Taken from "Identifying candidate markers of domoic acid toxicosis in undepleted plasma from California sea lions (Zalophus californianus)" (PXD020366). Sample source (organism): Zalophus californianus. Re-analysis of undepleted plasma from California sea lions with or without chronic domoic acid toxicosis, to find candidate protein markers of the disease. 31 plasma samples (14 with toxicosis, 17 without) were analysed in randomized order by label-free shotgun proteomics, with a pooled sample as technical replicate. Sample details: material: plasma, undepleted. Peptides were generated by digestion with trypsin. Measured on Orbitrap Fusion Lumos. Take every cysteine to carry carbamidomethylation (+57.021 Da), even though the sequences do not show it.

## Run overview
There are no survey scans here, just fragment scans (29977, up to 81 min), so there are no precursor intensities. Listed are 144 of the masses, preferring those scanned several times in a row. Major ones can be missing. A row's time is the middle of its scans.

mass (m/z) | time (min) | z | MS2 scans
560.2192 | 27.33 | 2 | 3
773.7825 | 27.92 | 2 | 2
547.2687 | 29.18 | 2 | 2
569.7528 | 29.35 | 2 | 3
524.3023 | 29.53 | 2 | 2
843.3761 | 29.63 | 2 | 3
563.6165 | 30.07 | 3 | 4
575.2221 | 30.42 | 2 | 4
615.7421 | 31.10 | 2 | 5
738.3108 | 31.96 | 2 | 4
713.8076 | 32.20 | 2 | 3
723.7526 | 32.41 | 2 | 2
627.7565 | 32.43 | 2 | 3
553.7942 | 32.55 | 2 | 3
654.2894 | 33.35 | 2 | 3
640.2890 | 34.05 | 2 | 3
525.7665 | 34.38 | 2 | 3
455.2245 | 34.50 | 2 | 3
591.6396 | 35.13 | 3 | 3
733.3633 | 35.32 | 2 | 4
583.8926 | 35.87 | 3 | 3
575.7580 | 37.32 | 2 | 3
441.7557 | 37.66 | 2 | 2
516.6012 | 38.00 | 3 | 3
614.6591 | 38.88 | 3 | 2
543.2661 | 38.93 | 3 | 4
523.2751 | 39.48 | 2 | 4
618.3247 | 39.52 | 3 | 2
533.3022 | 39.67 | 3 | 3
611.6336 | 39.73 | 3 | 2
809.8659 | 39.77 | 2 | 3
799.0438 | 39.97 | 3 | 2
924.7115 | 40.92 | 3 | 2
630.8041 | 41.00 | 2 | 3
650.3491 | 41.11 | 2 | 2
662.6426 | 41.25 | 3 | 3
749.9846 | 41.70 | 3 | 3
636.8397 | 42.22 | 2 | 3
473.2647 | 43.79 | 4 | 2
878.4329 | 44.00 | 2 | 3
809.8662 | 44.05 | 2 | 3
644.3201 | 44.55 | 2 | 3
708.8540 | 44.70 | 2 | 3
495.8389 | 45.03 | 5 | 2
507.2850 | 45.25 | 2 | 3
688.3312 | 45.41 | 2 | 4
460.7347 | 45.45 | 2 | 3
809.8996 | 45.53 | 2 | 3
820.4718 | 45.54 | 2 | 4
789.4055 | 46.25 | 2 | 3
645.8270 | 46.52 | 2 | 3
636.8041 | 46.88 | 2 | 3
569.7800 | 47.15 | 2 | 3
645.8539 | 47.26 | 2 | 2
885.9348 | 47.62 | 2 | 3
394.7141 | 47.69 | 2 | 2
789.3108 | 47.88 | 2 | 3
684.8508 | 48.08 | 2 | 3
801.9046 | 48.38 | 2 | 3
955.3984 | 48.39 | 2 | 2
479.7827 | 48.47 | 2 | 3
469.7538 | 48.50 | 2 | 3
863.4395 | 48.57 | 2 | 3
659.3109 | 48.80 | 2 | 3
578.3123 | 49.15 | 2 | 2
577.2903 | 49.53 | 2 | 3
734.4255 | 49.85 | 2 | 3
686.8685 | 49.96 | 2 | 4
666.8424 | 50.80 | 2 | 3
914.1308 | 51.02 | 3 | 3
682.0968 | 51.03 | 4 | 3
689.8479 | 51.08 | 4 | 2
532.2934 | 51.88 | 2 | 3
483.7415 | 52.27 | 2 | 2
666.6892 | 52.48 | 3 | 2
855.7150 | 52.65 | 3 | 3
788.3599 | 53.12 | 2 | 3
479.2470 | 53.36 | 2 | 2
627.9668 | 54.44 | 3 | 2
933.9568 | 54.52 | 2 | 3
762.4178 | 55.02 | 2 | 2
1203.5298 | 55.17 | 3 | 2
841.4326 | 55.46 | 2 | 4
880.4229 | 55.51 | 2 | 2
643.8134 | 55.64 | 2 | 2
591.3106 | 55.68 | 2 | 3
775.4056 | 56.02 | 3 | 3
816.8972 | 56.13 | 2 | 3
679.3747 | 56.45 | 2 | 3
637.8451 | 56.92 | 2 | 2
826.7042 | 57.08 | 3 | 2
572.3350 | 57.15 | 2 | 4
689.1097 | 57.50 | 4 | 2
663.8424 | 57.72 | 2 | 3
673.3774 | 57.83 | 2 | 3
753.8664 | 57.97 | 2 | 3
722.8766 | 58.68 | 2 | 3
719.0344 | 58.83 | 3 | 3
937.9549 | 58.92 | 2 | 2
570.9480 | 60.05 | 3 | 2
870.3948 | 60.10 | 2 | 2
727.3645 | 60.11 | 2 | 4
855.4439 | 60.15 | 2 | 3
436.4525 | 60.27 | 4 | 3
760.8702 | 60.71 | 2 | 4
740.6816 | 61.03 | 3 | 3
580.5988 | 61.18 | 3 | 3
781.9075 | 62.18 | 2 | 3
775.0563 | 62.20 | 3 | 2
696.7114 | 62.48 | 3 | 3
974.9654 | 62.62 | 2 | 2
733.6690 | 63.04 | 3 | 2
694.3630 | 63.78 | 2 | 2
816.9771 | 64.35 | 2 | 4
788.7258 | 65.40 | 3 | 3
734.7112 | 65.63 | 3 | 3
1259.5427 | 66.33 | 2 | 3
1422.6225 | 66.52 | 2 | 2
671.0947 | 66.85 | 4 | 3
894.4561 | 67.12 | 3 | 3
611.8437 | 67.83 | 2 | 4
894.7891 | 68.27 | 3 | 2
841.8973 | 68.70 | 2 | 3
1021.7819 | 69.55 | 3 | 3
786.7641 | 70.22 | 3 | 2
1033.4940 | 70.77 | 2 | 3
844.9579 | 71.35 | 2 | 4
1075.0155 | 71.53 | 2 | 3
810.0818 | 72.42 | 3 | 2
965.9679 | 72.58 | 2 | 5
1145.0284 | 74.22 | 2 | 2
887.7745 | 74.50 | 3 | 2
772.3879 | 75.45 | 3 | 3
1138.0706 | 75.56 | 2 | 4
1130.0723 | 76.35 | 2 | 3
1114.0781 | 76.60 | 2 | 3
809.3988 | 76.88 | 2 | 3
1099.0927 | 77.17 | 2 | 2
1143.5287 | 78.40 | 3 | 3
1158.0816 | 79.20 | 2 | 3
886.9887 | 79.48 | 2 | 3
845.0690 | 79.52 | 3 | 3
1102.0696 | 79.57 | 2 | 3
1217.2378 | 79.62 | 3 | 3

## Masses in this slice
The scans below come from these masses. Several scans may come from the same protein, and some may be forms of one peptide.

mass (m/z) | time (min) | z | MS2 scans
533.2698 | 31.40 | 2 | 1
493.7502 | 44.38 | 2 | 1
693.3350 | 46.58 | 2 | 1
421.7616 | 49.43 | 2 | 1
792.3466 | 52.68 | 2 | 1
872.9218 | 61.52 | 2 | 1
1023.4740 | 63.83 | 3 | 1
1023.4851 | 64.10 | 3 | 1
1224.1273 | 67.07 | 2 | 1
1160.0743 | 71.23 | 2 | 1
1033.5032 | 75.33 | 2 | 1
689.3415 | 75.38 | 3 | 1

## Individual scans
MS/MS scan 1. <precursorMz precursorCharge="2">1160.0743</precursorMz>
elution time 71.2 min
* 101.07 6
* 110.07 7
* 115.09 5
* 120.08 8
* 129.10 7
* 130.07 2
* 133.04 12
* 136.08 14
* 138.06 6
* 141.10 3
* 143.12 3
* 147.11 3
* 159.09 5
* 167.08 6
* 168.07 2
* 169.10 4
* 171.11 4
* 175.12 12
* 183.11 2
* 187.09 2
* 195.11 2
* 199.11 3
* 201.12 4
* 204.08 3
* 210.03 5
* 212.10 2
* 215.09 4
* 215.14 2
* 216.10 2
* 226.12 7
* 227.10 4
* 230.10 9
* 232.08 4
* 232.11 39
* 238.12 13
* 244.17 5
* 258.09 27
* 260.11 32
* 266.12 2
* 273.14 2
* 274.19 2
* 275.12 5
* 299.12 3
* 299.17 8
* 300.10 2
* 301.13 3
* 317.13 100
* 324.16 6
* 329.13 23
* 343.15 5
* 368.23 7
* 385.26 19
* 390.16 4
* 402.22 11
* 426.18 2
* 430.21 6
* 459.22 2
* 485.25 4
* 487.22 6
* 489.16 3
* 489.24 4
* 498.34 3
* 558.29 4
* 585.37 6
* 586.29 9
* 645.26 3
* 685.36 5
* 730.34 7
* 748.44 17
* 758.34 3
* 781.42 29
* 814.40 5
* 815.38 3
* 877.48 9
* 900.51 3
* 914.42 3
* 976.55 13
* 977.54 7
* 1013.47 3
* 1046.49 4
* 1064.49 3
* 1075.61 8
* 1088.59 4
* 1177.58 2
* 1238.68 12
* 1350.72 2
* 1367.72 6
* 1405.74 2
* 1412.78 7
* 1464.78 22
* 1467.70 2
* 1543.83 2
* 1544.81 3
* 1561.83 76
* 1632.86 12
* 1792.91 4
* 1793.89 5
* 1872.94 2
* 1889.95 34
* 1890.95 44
Ions assigned:
175.12  y1
385.26  y3
498.34  y4
585.37  y5
748.44  y6
877.48  y7
976.55  y8
1075.61  y9
1238.68  y10
1367.72  y11
1464.78  y12
1561.83  y13
781.42  y13++
1632.86  y14
1792.91  y15
1889.95  y16
260.11  b2
317.13  b3
430.21  b4
758.34  b7
368.23  y3-NH3
1543.83  y13-H2O
1544.81  y13-NH3
1872.94  y16-NH3
299.12  b3-H2O
133.04  a1
232.11  a2
402.22  a4
730.34  a7
141.10  int AP-CO
143.12  int GL-CO
169.10  int AP
171.11  int GL
183.11  int SI-H2O
195.11  int PP
199.11  int PE-CO
201.12  int SI
227.10  int PE
230.10  int PC-CO
232.08  int CA
258.09  int PC
324.16  int PPE
329.13  int PCA
390.16  int PEY
426.18  int PCAP
487.22  int PPEY
489.24  int PEYV
586.29  int PPEYV
685.36  int PPEYVV
136.08  imm Y
1890.95  y16 iso1
ID: CVGLPCAPPEYVVEYSIPLR
Assignment confidence: very high, 99%
Lower-ranked matches: n/a

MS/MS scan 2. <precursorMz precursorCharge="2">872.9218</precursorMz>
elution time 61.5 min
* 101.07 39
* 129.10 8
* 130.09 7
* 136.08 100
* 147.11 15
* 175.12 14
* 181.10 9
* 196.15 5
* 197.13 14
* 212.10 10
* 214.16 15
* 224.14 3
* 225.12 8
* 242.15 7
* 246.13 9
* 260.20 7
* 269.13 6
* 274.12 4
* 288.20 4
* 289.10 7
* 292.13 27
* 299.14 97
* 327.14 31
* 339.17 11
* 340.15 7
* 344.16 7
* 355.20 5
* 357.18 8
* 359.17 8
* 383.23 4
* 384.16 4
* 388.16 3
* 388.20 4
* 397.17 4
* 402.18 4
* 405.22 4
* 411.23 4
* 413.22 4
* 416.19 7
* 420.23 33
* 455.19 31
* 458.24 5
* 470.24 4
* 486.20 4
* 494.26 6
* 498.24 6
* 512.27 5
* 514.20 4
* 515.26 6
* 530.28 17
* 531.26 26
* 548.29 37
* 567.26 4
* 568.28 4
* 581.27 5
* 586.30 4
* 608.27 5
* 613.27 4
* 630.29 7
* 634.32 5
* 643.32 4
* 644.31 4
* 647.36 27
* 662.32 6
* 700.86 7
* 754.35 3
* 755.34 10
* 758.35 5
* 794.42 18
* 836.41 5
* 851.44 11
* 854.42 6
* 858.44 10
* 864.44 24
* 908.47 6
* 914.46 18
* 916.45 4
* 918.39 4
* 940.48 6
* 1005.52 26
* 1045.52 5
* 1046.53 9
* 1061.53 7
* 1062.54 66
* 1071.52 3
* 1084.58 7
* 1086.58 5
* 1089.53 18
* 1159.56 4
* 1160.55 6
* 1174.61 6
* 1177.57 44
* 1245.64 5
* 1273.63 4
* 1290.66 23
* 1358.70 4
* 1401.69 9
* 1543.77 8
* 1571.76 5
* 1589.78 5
Ions assigned:
147.11  y1
260.20  y2
420.23  y3
548.29  y4
647.36  y5
794.42  y6
908.47  y7
1005.52  y8
1062.54  y9
1177.57  y10
1290.66  y11
327.14  b2
455.19  b3
568.28  b4
129.10  y1-H2O
130.09  y1-NH3
530.28  y4-H2O
531.26  y4-NH3
1045.52  y9-NH3
1159.56  y10-H2O
1160.55  y10-NH3
1273.63  y11-NH3
1401.69  y12-NH3
700.86  y12-H2O++
299.14  a2
212.10  int PN
214.16  int QL-CO
242.15  int QL
246.13  int CI-CO
269.13  int GPN
274.12  int CI
289.10  int QC
292.13  int YQ
357.18  int QLD
359.17  int PNF
388.16  int VQC
402.18  int QCI
405.22  int YQL
416.19  int GPNF
458.24  int PNFV
586.30  int PNFVQ
101.07  imm Q
136.08  imm Y
ID: YYQLDGPNFVQCIK
Assignment confidence: very high, 99%
Lower-ranked matches: n/a

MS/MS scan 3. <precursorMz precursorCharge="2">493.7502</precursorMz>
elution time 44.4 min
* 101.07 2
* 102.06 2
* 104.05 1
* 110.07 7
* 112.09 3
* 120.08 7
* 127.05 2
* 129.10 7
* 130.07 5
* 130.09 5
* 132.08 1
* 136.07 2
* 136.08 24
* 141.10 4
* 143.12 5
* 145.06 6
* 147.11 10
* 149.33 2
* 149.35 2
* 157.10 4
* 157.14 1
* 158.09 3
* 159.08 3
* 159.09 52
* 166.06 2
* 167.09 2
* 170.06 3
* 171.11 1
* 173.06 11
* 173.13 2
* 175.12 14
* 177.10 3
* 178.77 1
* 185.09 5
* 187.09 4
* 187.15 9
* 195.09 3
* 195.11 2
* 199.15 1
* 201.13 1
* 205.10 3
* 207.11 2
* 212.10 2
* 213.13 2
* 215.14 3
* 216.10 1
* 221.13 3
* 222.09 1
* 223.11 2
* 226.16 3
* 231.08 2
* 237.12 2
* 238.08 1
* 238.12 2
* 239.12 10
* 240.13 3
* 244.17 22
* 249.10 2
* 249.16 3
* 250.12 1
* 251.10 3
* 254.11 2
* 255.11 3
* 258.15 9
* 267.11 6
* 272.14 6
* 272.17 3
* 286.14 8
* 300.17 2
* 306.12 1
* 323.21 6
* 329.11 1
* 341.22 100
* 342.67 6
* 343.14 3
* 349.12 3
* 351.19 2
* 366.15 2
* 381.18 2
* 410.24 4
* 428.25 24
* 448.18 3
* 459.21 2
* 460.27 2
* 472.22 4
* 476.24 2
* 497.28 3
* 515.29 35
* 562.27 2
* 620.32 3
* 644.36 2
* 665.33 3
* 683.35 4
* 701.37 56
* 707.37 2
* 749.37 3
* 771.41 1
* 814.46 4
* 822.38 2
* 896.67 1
Ions assigned:
147.11  y1
244.17  y2
341.22  y3
428.25  y4
515.29  y5
258.15  y5++
701.37  y6
351.19  y6++
814.46  y7
173.06  b2
286.14  b3
472.22  b4
129.10  y1-H2O
130.09  y1-NH3
226.16  y2-H2O
323.21  y3-H2O
410.24  y4-H2O
497.28  y5-H2O
683.35  y6-H2O
342.67  y6-NH3++
822.38  b8-H2O
145.06  a2
143.12  int GL-CO
157.10  int SP-CO
171.11  int GL
185.09  int SP
195.11  int PP
300.17  int LW
159.09  imm W
ID: N(+0.98)GLWSSPPK
Assignment confidence: very high, 99%
Lower-ranked matches: n/a

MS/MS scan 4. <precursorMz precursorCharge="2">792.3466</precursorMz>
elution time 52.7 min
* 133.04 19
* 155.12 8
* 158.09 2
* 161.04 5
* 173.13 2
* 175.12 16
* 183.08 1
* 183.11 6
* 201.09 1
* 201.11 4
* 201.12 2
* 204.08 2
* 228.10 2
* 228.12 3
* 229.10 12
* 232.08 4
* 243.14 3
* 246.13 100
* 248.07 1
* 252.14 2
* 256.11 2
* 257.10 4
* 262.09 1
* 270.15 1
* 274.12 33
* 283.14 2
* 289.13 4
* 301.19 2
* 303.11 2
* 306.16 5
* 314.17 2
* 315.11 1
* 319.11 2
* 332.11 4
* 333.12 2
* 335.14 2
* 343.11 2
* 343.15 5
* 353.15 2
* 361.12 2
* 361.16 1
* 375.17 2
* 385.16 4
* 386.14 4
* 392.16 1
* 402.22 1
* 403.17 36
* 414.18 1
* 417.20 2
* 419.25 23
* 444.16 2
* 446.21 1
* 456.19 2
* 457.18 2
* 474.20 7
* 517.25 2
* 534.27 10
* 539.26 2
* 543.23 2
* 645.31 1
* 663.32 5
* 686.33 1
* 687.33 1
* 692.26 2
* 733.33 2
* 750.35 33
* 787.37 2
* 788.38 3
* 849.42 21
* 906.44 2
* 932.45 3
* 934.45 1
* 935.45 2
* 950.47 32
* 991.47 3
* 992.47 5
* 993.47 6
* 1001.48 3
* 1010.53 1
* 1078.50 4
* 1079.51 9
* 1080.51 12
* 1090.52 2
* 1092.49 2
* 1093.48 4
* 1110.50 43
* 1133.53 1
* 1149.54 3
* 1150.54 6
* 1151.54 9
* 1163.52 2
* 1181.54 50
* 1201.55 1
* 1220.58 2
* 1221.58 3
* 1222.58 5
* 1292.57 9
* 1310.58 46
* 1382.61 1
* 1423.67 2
Ions assigned:
175.12  y1
306.16  y2
419.25  y3
534.27  y4
663.32  y5
750.35  y6
849.42  y7
950.47  y8
1110.50  y9
1181.54  y10
1310.58  y11
1423.67  y12
274.12  b2
403.17  b3
474.20  b4
158.09  y1-NH3
289.13  y2-NH3
402.22  y3-NH3
517.25  y4-NH3
645.31  y5-H2O
733.33  y6-NH3
932.45  y8-H2O
1092.49  y9-H2O
1163.52  y10-H2O
1292.57  y11-H2O
256.11  b2-H2O
385.16  b3-H2O
456.19  b4-H2O
133.04  a1
246.13  a2
375.17  a3
446.21  a4
173.13  int TV-CO
183.08  int EA-H2O
183.11  int TV-H2O
201.09  int EA
201.12  int TV
204.08  int AC-CO
232.08  int AC
243.14  int LE
262.09  int CT
314.17  int LEA
315.11  int ACT-H2O
332.11  int SED
333.12  int ACT
343.11  int EAC-H2O
343.15  int CTV-H2O
361.12  int EAC
361.16  int CTV
417.20  int TVSE
ID: CLEACTVSEDIMR
Assignment confidence: very high, 99%
Lower-ranked matches: n/a

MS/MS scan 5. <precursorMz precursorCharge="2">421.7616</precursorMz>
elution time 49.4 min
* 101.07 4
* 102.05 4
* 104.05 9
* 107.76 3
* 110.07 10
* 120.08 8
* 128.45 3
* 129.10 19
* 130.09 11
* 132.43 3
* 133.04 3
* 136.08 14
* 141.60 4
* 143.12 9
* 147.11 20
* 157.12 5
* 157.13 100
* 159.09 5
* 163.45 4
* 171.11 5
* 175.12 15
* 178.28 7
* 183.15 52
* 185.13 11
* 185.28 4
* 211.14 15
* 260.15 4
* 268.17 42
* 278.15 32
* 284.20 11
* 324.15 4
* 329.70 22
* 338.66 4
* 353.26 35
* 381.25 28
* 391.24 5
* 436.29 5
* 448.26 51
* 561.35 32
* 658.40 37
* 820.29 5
Ions assigned:
147.11  y1
278.15  y2
391.24  y3
448.26  y4
561.35  y5
658.40  y6
329.70  y6++
185.13  b2
129.10  y1-H2O
130.09  y1-NH3
260.15  y2-H2O
157.13  a2
143.12  int IG-CO
171.11  int IG
183.15  int IP-CO
211.14  int IP
268.17  int PIG
284.20  int IGL
381.25  int IPIG
104.05  imm M
ID: AIPIGLMK
Assignment confidence: very high, 99%
Lower-ranked matches: n/a

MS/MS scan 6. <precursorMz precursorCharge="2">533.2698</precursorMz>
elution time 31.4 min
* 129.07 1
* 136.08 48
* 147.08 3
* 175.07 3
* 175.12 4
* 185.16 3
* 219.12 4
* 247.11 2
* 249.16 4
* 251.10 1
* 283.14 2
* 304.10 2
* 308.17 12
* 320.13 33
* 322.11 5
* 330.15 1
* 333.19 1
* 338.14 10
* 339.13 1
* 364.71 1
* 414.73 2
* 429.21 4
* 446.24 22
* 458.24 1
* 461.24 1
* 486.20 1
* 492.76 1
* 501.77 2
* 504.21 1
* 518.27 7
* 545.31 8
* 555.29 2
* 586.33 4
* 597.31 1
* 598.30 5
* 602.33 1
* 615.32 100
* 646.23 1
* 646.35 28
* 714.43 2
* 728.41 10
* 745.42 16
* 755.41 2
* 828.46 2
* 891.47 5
Ions assigned:
175.12  y1
333.19  y3
461.24  y4
518.27  y5
615.32  y6
308.17  y6++
728.41  y7
364.71  y7++
891.47  y8
446.24  y8++
175.07  b2
338.14  b3
597.31  y6-H2O
598.30  y6-NH3
320.13  b3-H2O
147.08  a2
251.10  int SY
283.14  int PGQ
136.08  imm Y
ID: SSYLPGQSAR
Assignment confidence: very high, 99%
Lower-ranked matches: n/a

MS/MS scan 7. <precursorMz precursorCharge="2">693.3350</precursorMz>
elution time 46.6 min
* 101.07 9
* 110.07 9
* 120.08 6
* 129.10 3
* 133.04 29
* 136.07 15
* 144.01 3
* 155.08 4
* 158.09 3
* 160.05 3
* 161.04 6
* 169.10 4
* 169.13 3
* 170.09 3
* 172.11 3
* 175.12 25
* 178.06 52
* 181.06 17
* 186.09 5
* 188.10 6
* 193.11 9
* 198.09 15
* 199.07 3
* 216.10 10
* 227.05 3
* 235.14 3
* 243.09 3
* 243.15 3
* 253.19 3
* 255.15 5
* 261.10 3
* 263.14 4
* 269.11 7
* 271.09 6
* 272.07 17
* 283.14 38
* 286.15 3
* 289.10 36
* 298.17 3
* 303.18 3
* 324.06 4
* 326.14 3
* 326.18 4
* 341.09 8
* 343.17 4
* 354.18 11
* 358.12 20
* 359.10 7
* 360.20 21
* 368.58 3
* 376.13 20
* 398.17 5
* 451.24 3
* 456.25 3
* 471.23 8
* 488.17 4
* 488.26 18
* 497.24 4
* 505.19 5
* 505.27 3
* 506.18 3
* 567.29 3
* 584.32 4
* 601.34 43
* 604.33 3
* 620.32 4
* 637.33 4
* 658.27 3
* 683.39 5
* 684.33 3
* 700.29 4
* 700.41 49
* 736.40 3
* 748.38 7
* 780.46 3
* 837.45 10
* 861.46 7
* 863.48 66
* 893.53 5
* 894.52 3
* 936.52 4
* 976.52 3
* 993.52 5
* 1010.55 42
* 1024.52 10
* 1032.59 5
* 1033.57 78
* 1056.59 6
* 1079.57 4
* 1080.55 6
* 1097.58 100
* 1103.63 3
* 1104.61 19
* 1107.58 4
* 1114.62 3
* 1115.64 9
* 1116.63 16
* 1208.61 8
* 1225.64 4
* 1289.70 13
Ions assigned:
175.12  y1
303.18  y2
360.20  y3
488.26  y4
601.34  y5
700.41  y6
863.48  y7
1010.55  y8
1097.58  y9
1225.64  y10
289.10  b2
376.13  b3
158.09  y1-NH3
286.15  y2-NH3
343.17  y3-NH3
471.23  y4-NH3
584.32  y5-NH3
683.39  y6-NH3
993.52  y8-NH3
1079.57  y9-H2O
1080.55  y9-NH3
1208.61  y10-NH3
271.09  b2-H2O
272.07  b2-NH3
358.12  b3-H2O
359.10  b3-NH3
505.19  b4-H2O
133.04  a1
261.10  a2
684.33  precursor-H2O++
186.09  int QG
188.10  int QS-CO
198.09  int QS-H2O
216.10  int QS
235.14  int YV-CO
263.14  int YV
398.17  int SFY
497.24  int SFYV
101.07  imm Q
120.08  imm F
136.07  imm Y
ID: CQSFYVLQGQR
Assignment confidence: very high, 99%
Lower-ranked matches: n/a

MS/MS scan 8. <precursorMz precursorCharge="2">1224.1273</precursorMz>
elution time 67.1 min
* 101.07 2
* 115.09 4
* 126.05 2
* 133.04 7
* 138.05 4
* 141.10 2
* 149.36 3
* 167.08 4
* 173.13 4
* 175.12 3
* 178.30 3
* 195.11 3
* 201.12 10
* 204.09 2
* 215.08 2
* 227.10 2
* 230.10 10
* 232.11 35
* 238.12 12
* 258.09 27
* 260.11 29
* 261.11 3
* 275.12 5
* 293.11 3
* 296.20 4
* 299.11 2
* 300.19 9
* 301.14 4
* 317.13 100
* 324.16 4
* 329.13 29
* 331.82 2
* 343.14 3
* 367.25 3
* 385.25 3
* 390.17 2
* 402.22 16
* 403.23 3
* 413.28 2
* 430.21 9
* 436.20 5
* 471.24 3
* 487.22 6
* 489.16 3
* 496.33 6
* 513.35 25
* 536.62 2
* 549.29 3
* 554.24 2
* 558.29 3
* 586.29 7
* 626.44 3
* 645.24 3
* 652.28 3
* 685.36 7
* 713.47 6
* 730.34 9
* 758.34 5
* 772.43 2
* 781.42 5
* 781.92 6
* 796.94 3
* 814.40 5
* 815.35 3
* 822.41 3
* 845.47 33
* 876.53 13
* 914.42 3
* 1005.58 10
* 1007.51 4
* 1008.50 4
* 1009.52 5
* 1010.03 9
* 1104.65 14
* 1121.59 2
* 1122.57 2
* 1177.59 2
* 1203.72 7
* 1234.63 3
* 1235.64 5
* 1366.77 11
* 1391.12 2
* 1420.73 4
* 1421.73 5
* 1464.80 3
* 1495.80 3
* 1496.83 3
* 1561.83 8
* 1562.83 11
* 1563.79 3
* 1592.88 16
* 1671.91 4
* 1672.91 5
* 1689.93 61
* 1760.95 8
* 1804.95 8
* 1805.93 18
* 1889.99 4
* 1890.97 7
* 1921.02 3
Against scan 1, this peptide measures about 128.11 Da heavier. The peaks in common include that scan's b2, b3, b4 and b7. Shifted by that mass: that scan's y3 to 513.35 (y4 here), y4 to 626.44 (y5 here), y5 to 713.47 (y6 here), y6 to 876.53 (y7 here), y7 to 1005.58 (y8 here).
Ions assigned:
513.35  y4
626.44  y5
713.47  y6
876.53  y7
1005.58  y8
1104.65  y9
1203.72  y10
1366.77  y11
1592.88  y13
796.94  y13++
1689.93  y14
845.47  y14++
1760.95  y15
1921.02  y16
1009.52  y17++
260.11  b2
317.13  b3
430.21  b4
758.34  b7
496.33  y4-NH3
1671.91  y14-H2O
1672.91  y14-NH3
299.11  b3-H2O
133.04  a1
232.11  a2
402.22  a4
730.34  a7
173.13  int SI-CO
195.11  int PP
201.12  int SI
227.10  int PE
230.10  int PC-CO
258.09  int PC
293.11  int EY
324.16  int PPE
329.13  int PCA
367.25  int PLR
390.17  int PEY
487.22  int PPEY
586.29  int PPEYV
652.28  int PCAPPE
685.36  int PPEYVV
1010.03  y17++ iso1
ID: CVGLPCAPPEYVVEYSIPLRK
Assignment confidence: very high, 99%
Lower-ranked matches: n/a

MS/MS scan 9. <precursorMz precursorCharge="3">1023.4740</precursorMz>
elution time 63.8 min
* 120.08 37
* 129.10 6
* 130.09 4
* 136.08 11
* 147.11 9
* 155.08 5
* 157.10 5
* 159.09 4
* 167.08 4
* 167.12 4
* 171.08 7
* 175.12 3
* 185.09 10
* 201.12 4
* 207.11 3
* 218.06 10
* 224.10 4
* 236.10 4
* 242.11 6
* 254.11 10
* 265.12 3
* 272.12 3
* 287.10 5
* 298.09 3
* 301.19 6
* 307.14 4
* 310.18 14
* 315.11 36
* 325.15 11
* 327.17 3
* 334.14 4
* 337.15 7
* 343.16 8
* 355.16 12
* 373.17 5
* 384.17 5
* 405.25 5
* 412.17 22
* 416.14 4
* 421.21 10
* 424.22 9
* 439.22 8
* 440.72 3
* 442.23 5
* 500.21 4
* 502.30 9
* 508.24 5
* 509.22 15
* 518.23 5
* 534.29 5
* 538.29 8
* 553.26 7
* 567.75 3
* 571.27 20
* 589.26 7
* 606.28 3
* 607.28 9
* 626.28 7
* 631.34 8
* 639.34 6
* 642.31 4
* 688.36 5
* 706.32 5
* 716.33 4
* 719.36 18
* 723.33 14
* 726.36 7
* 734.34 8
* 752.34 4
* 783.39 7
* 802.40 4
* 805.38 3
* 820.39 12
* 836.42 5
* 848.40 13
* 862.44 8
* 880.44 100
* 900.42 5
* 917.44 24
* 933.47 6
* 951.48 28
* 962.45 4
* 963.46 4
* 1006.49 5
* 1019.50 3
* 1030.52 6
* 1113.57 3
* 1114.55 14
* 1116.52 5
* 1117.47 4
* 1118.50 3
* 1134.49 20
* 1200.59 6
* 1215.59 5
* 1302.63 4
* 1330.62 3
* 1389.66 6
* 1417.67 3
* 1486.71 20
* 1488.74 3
Ions assigned:
147.11  y1
310.18  y2
439.22  y3
538.29  y4
639.34  y5
726.36  y6
783.39  y7
880.44  y8
440.72  y8++
951.48  y9
1114.55  y10
1215.59  y11
1302.63  y12
1389.66  y13
1486.71  y14
218.06  b2
315.11  b3
412.17  b4
509.22  b5
719.36  b7
848.40  b8
962.45  b9
1134.49  b11
129.10  y1-H2O
130.09  y1-NH3
421.21  y3-H2O
862.44  y8-H2O
933.47  y9-H2O
1417.67  y27-NH3++
1117.47  b11-NH3
1330.62  b13-H2O
384.17  a4
155.08  int GP
157.10  int PS-CO
167.08  int PS-H2O
185.09  int PS
201.12  int TV
224.10  int PGS-H2O
242.11  int PGS
254.11  int PSS-H2O
265.12  int TY
272.12  int PSS
287.10  int NGD
343.16  int PGST
373.17  int PSST
405.25  int PPPI
416.14  int ENGD
442.23  int PGSTV
502.30  int PPPPI
534.29  int PPPIE
571.27  int PGSTVE
607.28  int PSSTYA
626.28  int PIENGD
631.34  int PPPPIE
120.08  imm F
136.08  imm Y
963.46  b9 iso1
ID: CGPPPPIENGDITSFPSSTYAPGSTVEYK
Assignment confidence: very high, 99%
Lower-ranked matches: n/a

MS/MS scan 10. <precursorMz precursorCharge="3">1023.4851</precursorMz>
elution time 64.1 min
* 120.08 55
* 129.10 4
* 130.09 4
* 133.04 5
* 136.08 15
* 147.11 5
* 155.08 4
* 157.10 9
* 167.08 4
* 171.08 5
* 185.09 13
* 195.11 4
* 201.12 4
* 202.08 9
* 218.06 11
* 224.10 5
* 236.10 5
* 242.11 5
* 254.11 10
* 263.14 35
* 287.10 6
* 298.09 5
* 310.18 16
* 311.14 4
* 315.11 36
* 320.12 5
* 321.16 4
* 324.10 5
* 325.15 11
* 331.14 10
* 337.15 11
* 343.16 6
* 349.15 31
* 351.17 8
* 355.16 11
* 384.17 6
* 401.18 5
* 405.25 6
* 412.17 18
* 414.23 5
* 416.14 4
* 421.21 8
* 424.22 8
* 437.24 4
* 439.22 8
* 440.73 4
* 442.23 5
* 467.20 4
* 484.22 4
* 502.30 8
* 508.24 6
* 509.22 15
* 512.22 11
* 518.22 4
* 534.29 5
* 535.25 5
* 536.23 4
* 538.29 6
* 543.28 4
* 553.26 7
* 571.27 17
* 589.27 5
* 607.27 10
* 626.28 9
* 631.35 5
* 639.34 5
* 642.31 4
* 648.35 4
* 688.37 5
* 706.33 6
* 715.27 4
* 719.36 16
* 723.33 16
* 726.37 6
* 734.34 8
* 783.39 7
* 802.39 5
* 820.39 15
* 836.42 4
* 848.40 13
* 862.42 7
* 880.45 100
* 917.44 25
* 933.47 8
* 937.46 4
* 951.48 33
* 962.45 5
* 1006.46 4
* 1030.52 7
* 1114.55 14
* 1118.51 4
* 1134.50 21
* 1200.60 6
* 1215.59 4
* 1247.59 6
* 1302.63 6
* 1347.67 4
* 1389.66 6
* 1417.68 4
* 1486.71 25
The same precursor as scan 9 and at about the same time. Recurring here: scan 9's y8, y8++, y9, y10, y11, y12, y13 and y14.
Ions assigned:
147.11  y1
310.18  y2
439.22  y3
538.29  y4
639.34  y5
726.37  y6
783.39  y7
880.45  y8
440.73  y8++
951.48  y9
1114.55  y10
1215.59  y11
1302.63  y12
1389.66  y13
1486.71  y14
218.06  b2
315.11  b3
412.17  b4
509.22  b5
719.36  b7
848.40  b8
962.45  b9
1134.50  b11
1247.59  b12
129.10  y1-H2O
130.09  y1-NH3
421.21  y3-H2O
862.42  y8-H2O
933.47  y9-H2O
1417.68  y27-NH3++
133.04  a1
384.17  a4
155.08  int GP
157.10  int PS-CO
167.08  int PS-H2O
185.09  int PS
195.11  int PP
201.12  int TV
224.10  int PGS-H2O
242.11  int PGS
287.10  int NGD
343.16  int PGST
405.25  int PPPI
416.14  int ENGD
437.24  int PPIE
442.23  int PGSTV
502.30  int PPPPI
534.29  int PPPIE
536.23  int PSSTY
571.27  int PGSTVE
607.27  int PSSTYA
626.28  int PIENGD
631.35  int PPPPIE
120.08  imm F
136.08  imm Y
ID: CGPPPPIENGDITSFPSSTYAPGSTVEYK
Assignment confidence: high, 90%
Lower-ranked matches: n/a

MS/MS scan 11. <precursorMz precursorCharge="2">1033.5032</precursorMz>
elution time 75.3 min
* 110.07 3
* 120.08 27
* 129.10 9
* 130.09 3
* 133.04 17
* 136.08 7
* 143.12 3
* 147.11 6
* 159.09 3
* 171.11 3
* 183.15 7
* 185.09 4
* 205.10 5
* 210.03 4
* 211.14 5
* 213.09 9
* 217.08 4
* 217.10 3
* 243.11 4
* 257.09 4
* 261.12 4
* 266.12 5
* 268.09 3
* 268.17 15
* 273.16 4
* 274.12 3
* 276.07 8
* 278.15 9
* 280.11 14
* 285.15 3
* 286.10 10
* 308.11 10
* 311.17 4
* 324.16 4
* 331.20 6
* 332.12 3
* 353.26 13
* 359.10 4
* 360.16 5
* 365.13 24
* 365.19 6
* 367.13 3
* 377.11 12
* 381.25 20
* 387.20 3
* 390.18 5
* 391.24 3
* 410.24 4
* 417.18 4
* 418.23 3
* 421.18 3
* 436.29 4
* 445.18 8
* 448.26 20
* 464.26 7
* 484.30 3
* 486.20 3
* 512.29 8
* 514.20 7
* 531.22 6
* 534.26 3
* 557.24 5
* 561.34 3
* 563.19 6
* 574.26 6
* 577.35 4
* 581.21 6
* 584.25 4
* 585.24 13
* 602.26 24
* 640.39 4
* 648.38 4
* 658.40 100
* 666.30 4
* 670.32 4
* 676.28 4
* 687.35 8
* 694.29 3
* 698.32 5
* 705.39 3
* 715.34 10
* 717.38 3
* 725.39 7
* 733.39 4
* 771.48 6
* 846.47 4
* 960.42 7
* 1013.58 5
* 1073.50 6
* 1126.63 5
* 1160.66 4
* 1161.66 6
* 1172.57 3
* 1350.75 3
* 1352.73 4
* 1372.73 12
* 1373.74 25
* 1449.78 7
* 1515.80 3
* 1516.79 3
Compared with scan 5, the neutral mass is about 1223.48 Da heavier. The peaks in common include that scan's y1, y2, y3, y4, y5 and y6.
Ions assigned:
147.11  y1
278.15  y2
391.24  y3
448.26  y4
561.34  y5
658.40  y6
771.48  y7
1013.58  y10
1160.66  y11
1372.73  y13
217.08  b2
377.11  b3
581.21  b5
694.29  b6
129.10  y1-H2O
130.09  y1-NH3
261.12  y2-NH3
359.10  b3-H2O
563.19  b5-H2O
676.28  b6-H2O
666.30  a6
243.11  int GNA
268.17  int GLP
360.16  int PDF
365.13  int CFG
381.25  int IPIG
390.18  int FGNA
417.18  int PDFG
512.29  int PIGLM
531.22  int PDFGN
602.26  int PDFGNA
120.08  imm F
133.04  imm C(cam)
1161.66  y11 iso1
ID: TDCFGLPDFGNAIPIGLMK
Assignment confidence: very high, 99%
Lower-ranked matches: n/a

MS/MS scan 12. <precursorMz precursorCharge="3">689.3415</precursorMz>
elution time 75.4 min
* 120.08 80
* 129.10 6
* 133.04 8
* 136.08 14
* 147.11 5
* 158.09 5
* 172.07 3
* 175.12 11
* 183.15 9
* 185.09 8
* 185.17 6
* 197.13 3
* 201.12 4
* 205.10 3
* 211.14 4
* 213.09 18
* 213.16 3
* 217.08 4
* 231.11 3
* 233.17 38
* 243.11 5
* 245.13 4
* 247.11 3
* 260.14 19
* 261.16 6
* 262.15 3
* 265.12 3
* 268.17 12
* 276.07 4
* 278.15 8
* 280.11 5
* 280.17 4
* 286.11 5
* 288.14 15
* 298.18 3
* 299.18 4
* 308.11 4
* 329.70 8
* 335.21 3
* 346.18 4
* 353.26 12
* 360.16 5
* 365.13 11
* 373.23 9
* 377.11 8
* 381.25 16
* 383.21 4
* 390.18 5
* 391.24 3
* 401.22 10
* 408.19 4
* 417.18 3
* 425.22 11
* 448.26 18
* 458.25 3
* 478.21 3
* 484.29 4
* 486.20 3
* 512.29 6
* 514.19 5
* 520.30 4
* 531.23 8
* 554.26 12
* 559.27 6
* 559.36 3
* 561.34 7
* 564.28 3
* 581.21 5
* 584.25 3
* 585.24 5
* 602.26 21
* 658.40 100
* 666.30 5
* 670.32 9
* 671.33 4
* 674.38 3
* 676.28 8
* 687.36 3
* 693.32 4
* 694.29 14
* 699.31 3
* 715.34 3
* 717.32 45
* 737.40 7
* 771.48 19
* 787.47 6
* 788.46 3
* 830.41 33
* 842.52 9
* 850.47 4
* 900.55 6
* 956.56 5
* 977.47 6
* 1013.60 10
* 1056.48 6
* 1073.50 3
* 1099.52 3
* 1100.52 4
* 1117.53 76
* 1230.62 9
The same neutral mass as scan 11, at another charge and at about the same time. Shared peaks include that scan's b6, y1, y2, y3, y4, y5, y6 and y7.
Ions assigned:
147.11  y1
278.15  y2
391.24  y3
448.26  y4
561.34  y5
658.40  y6
329.70  y6++
771.48  y7
842.52  y8
956.56  y9
217.08  b2
377.11  b3
581.21  b5
694.29  b6
129.10  y1-H2O
373.23  y3-H2O
676.28  b6-H2O
666.30  a6
243.11  int GNA
268.17  int GLP
360.16  int PDF
365.13  int CFG
381.25  int IPIG
390.18  int FGNA
417.18  int PDFG
478.21  int CFGL
512.29  int PIGLM
531.23  int PDFGN
602.26  int PDFGNA
120.08  imm F
133.04  imm C(cam)
ID: TDCFGLPDFGNAIPIGLMK
Assignment confidence: very high, 99%
Lower-ranked matches: n/a
Apparently also in the isolation window: YTVLLLDALLSR, charge 2, m/z 688.91; its peaks: y1 175.12, y2 262.15, b2 265.12, y5 559.36, y6 674.38, y7 787.47, y8 900.55

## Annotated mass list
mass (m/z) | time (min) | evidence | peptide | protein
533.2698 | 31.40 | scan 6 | SSYLPGQSAR | CFH
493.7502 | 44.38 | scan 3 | N(+0.98)GLWSSPPK | CFH
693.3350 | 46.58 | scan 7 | CQSFYVLQGQR | CFH
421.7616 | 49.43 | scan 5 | AIPIGLMK | CFH
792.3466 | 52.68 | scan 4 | CLEACTVSEDIMR | CFH
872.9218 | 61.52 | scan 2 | YYQLDGPNFVQCIK | CFH
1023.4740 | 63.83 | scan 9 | CGPPPPIENGDITSFPSSTYAPGSTVEYK | CFH
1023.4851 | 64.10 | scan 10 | CGPPPPIENGDITSFPSSTYAPGSTVEYK | CFH
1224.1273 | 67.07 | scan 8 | CVGLPCAPPEYVVEYSIPLRK | CFH
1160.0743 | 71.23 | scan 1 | CVGLPCAPPEYVVEYSIPLR | CFH
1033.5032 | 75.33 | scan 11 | TDCFGLPDFGNAIPIGLMK | CFH
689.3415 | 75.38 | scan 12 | TDCFGLPDFGNAIPIGLMK | CFH

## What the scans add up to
- Scans 1, 2, 3, 4, 5, 6, 7, 8, 9, 10, 11 and 12: 10 peptides of Complement factor H isoform X2 (CFH, A0A6P9EY91). These scans cover residues 630-650, 692-710, 726-739, 769-778, 813-852 and 858-879 of its 937 residues.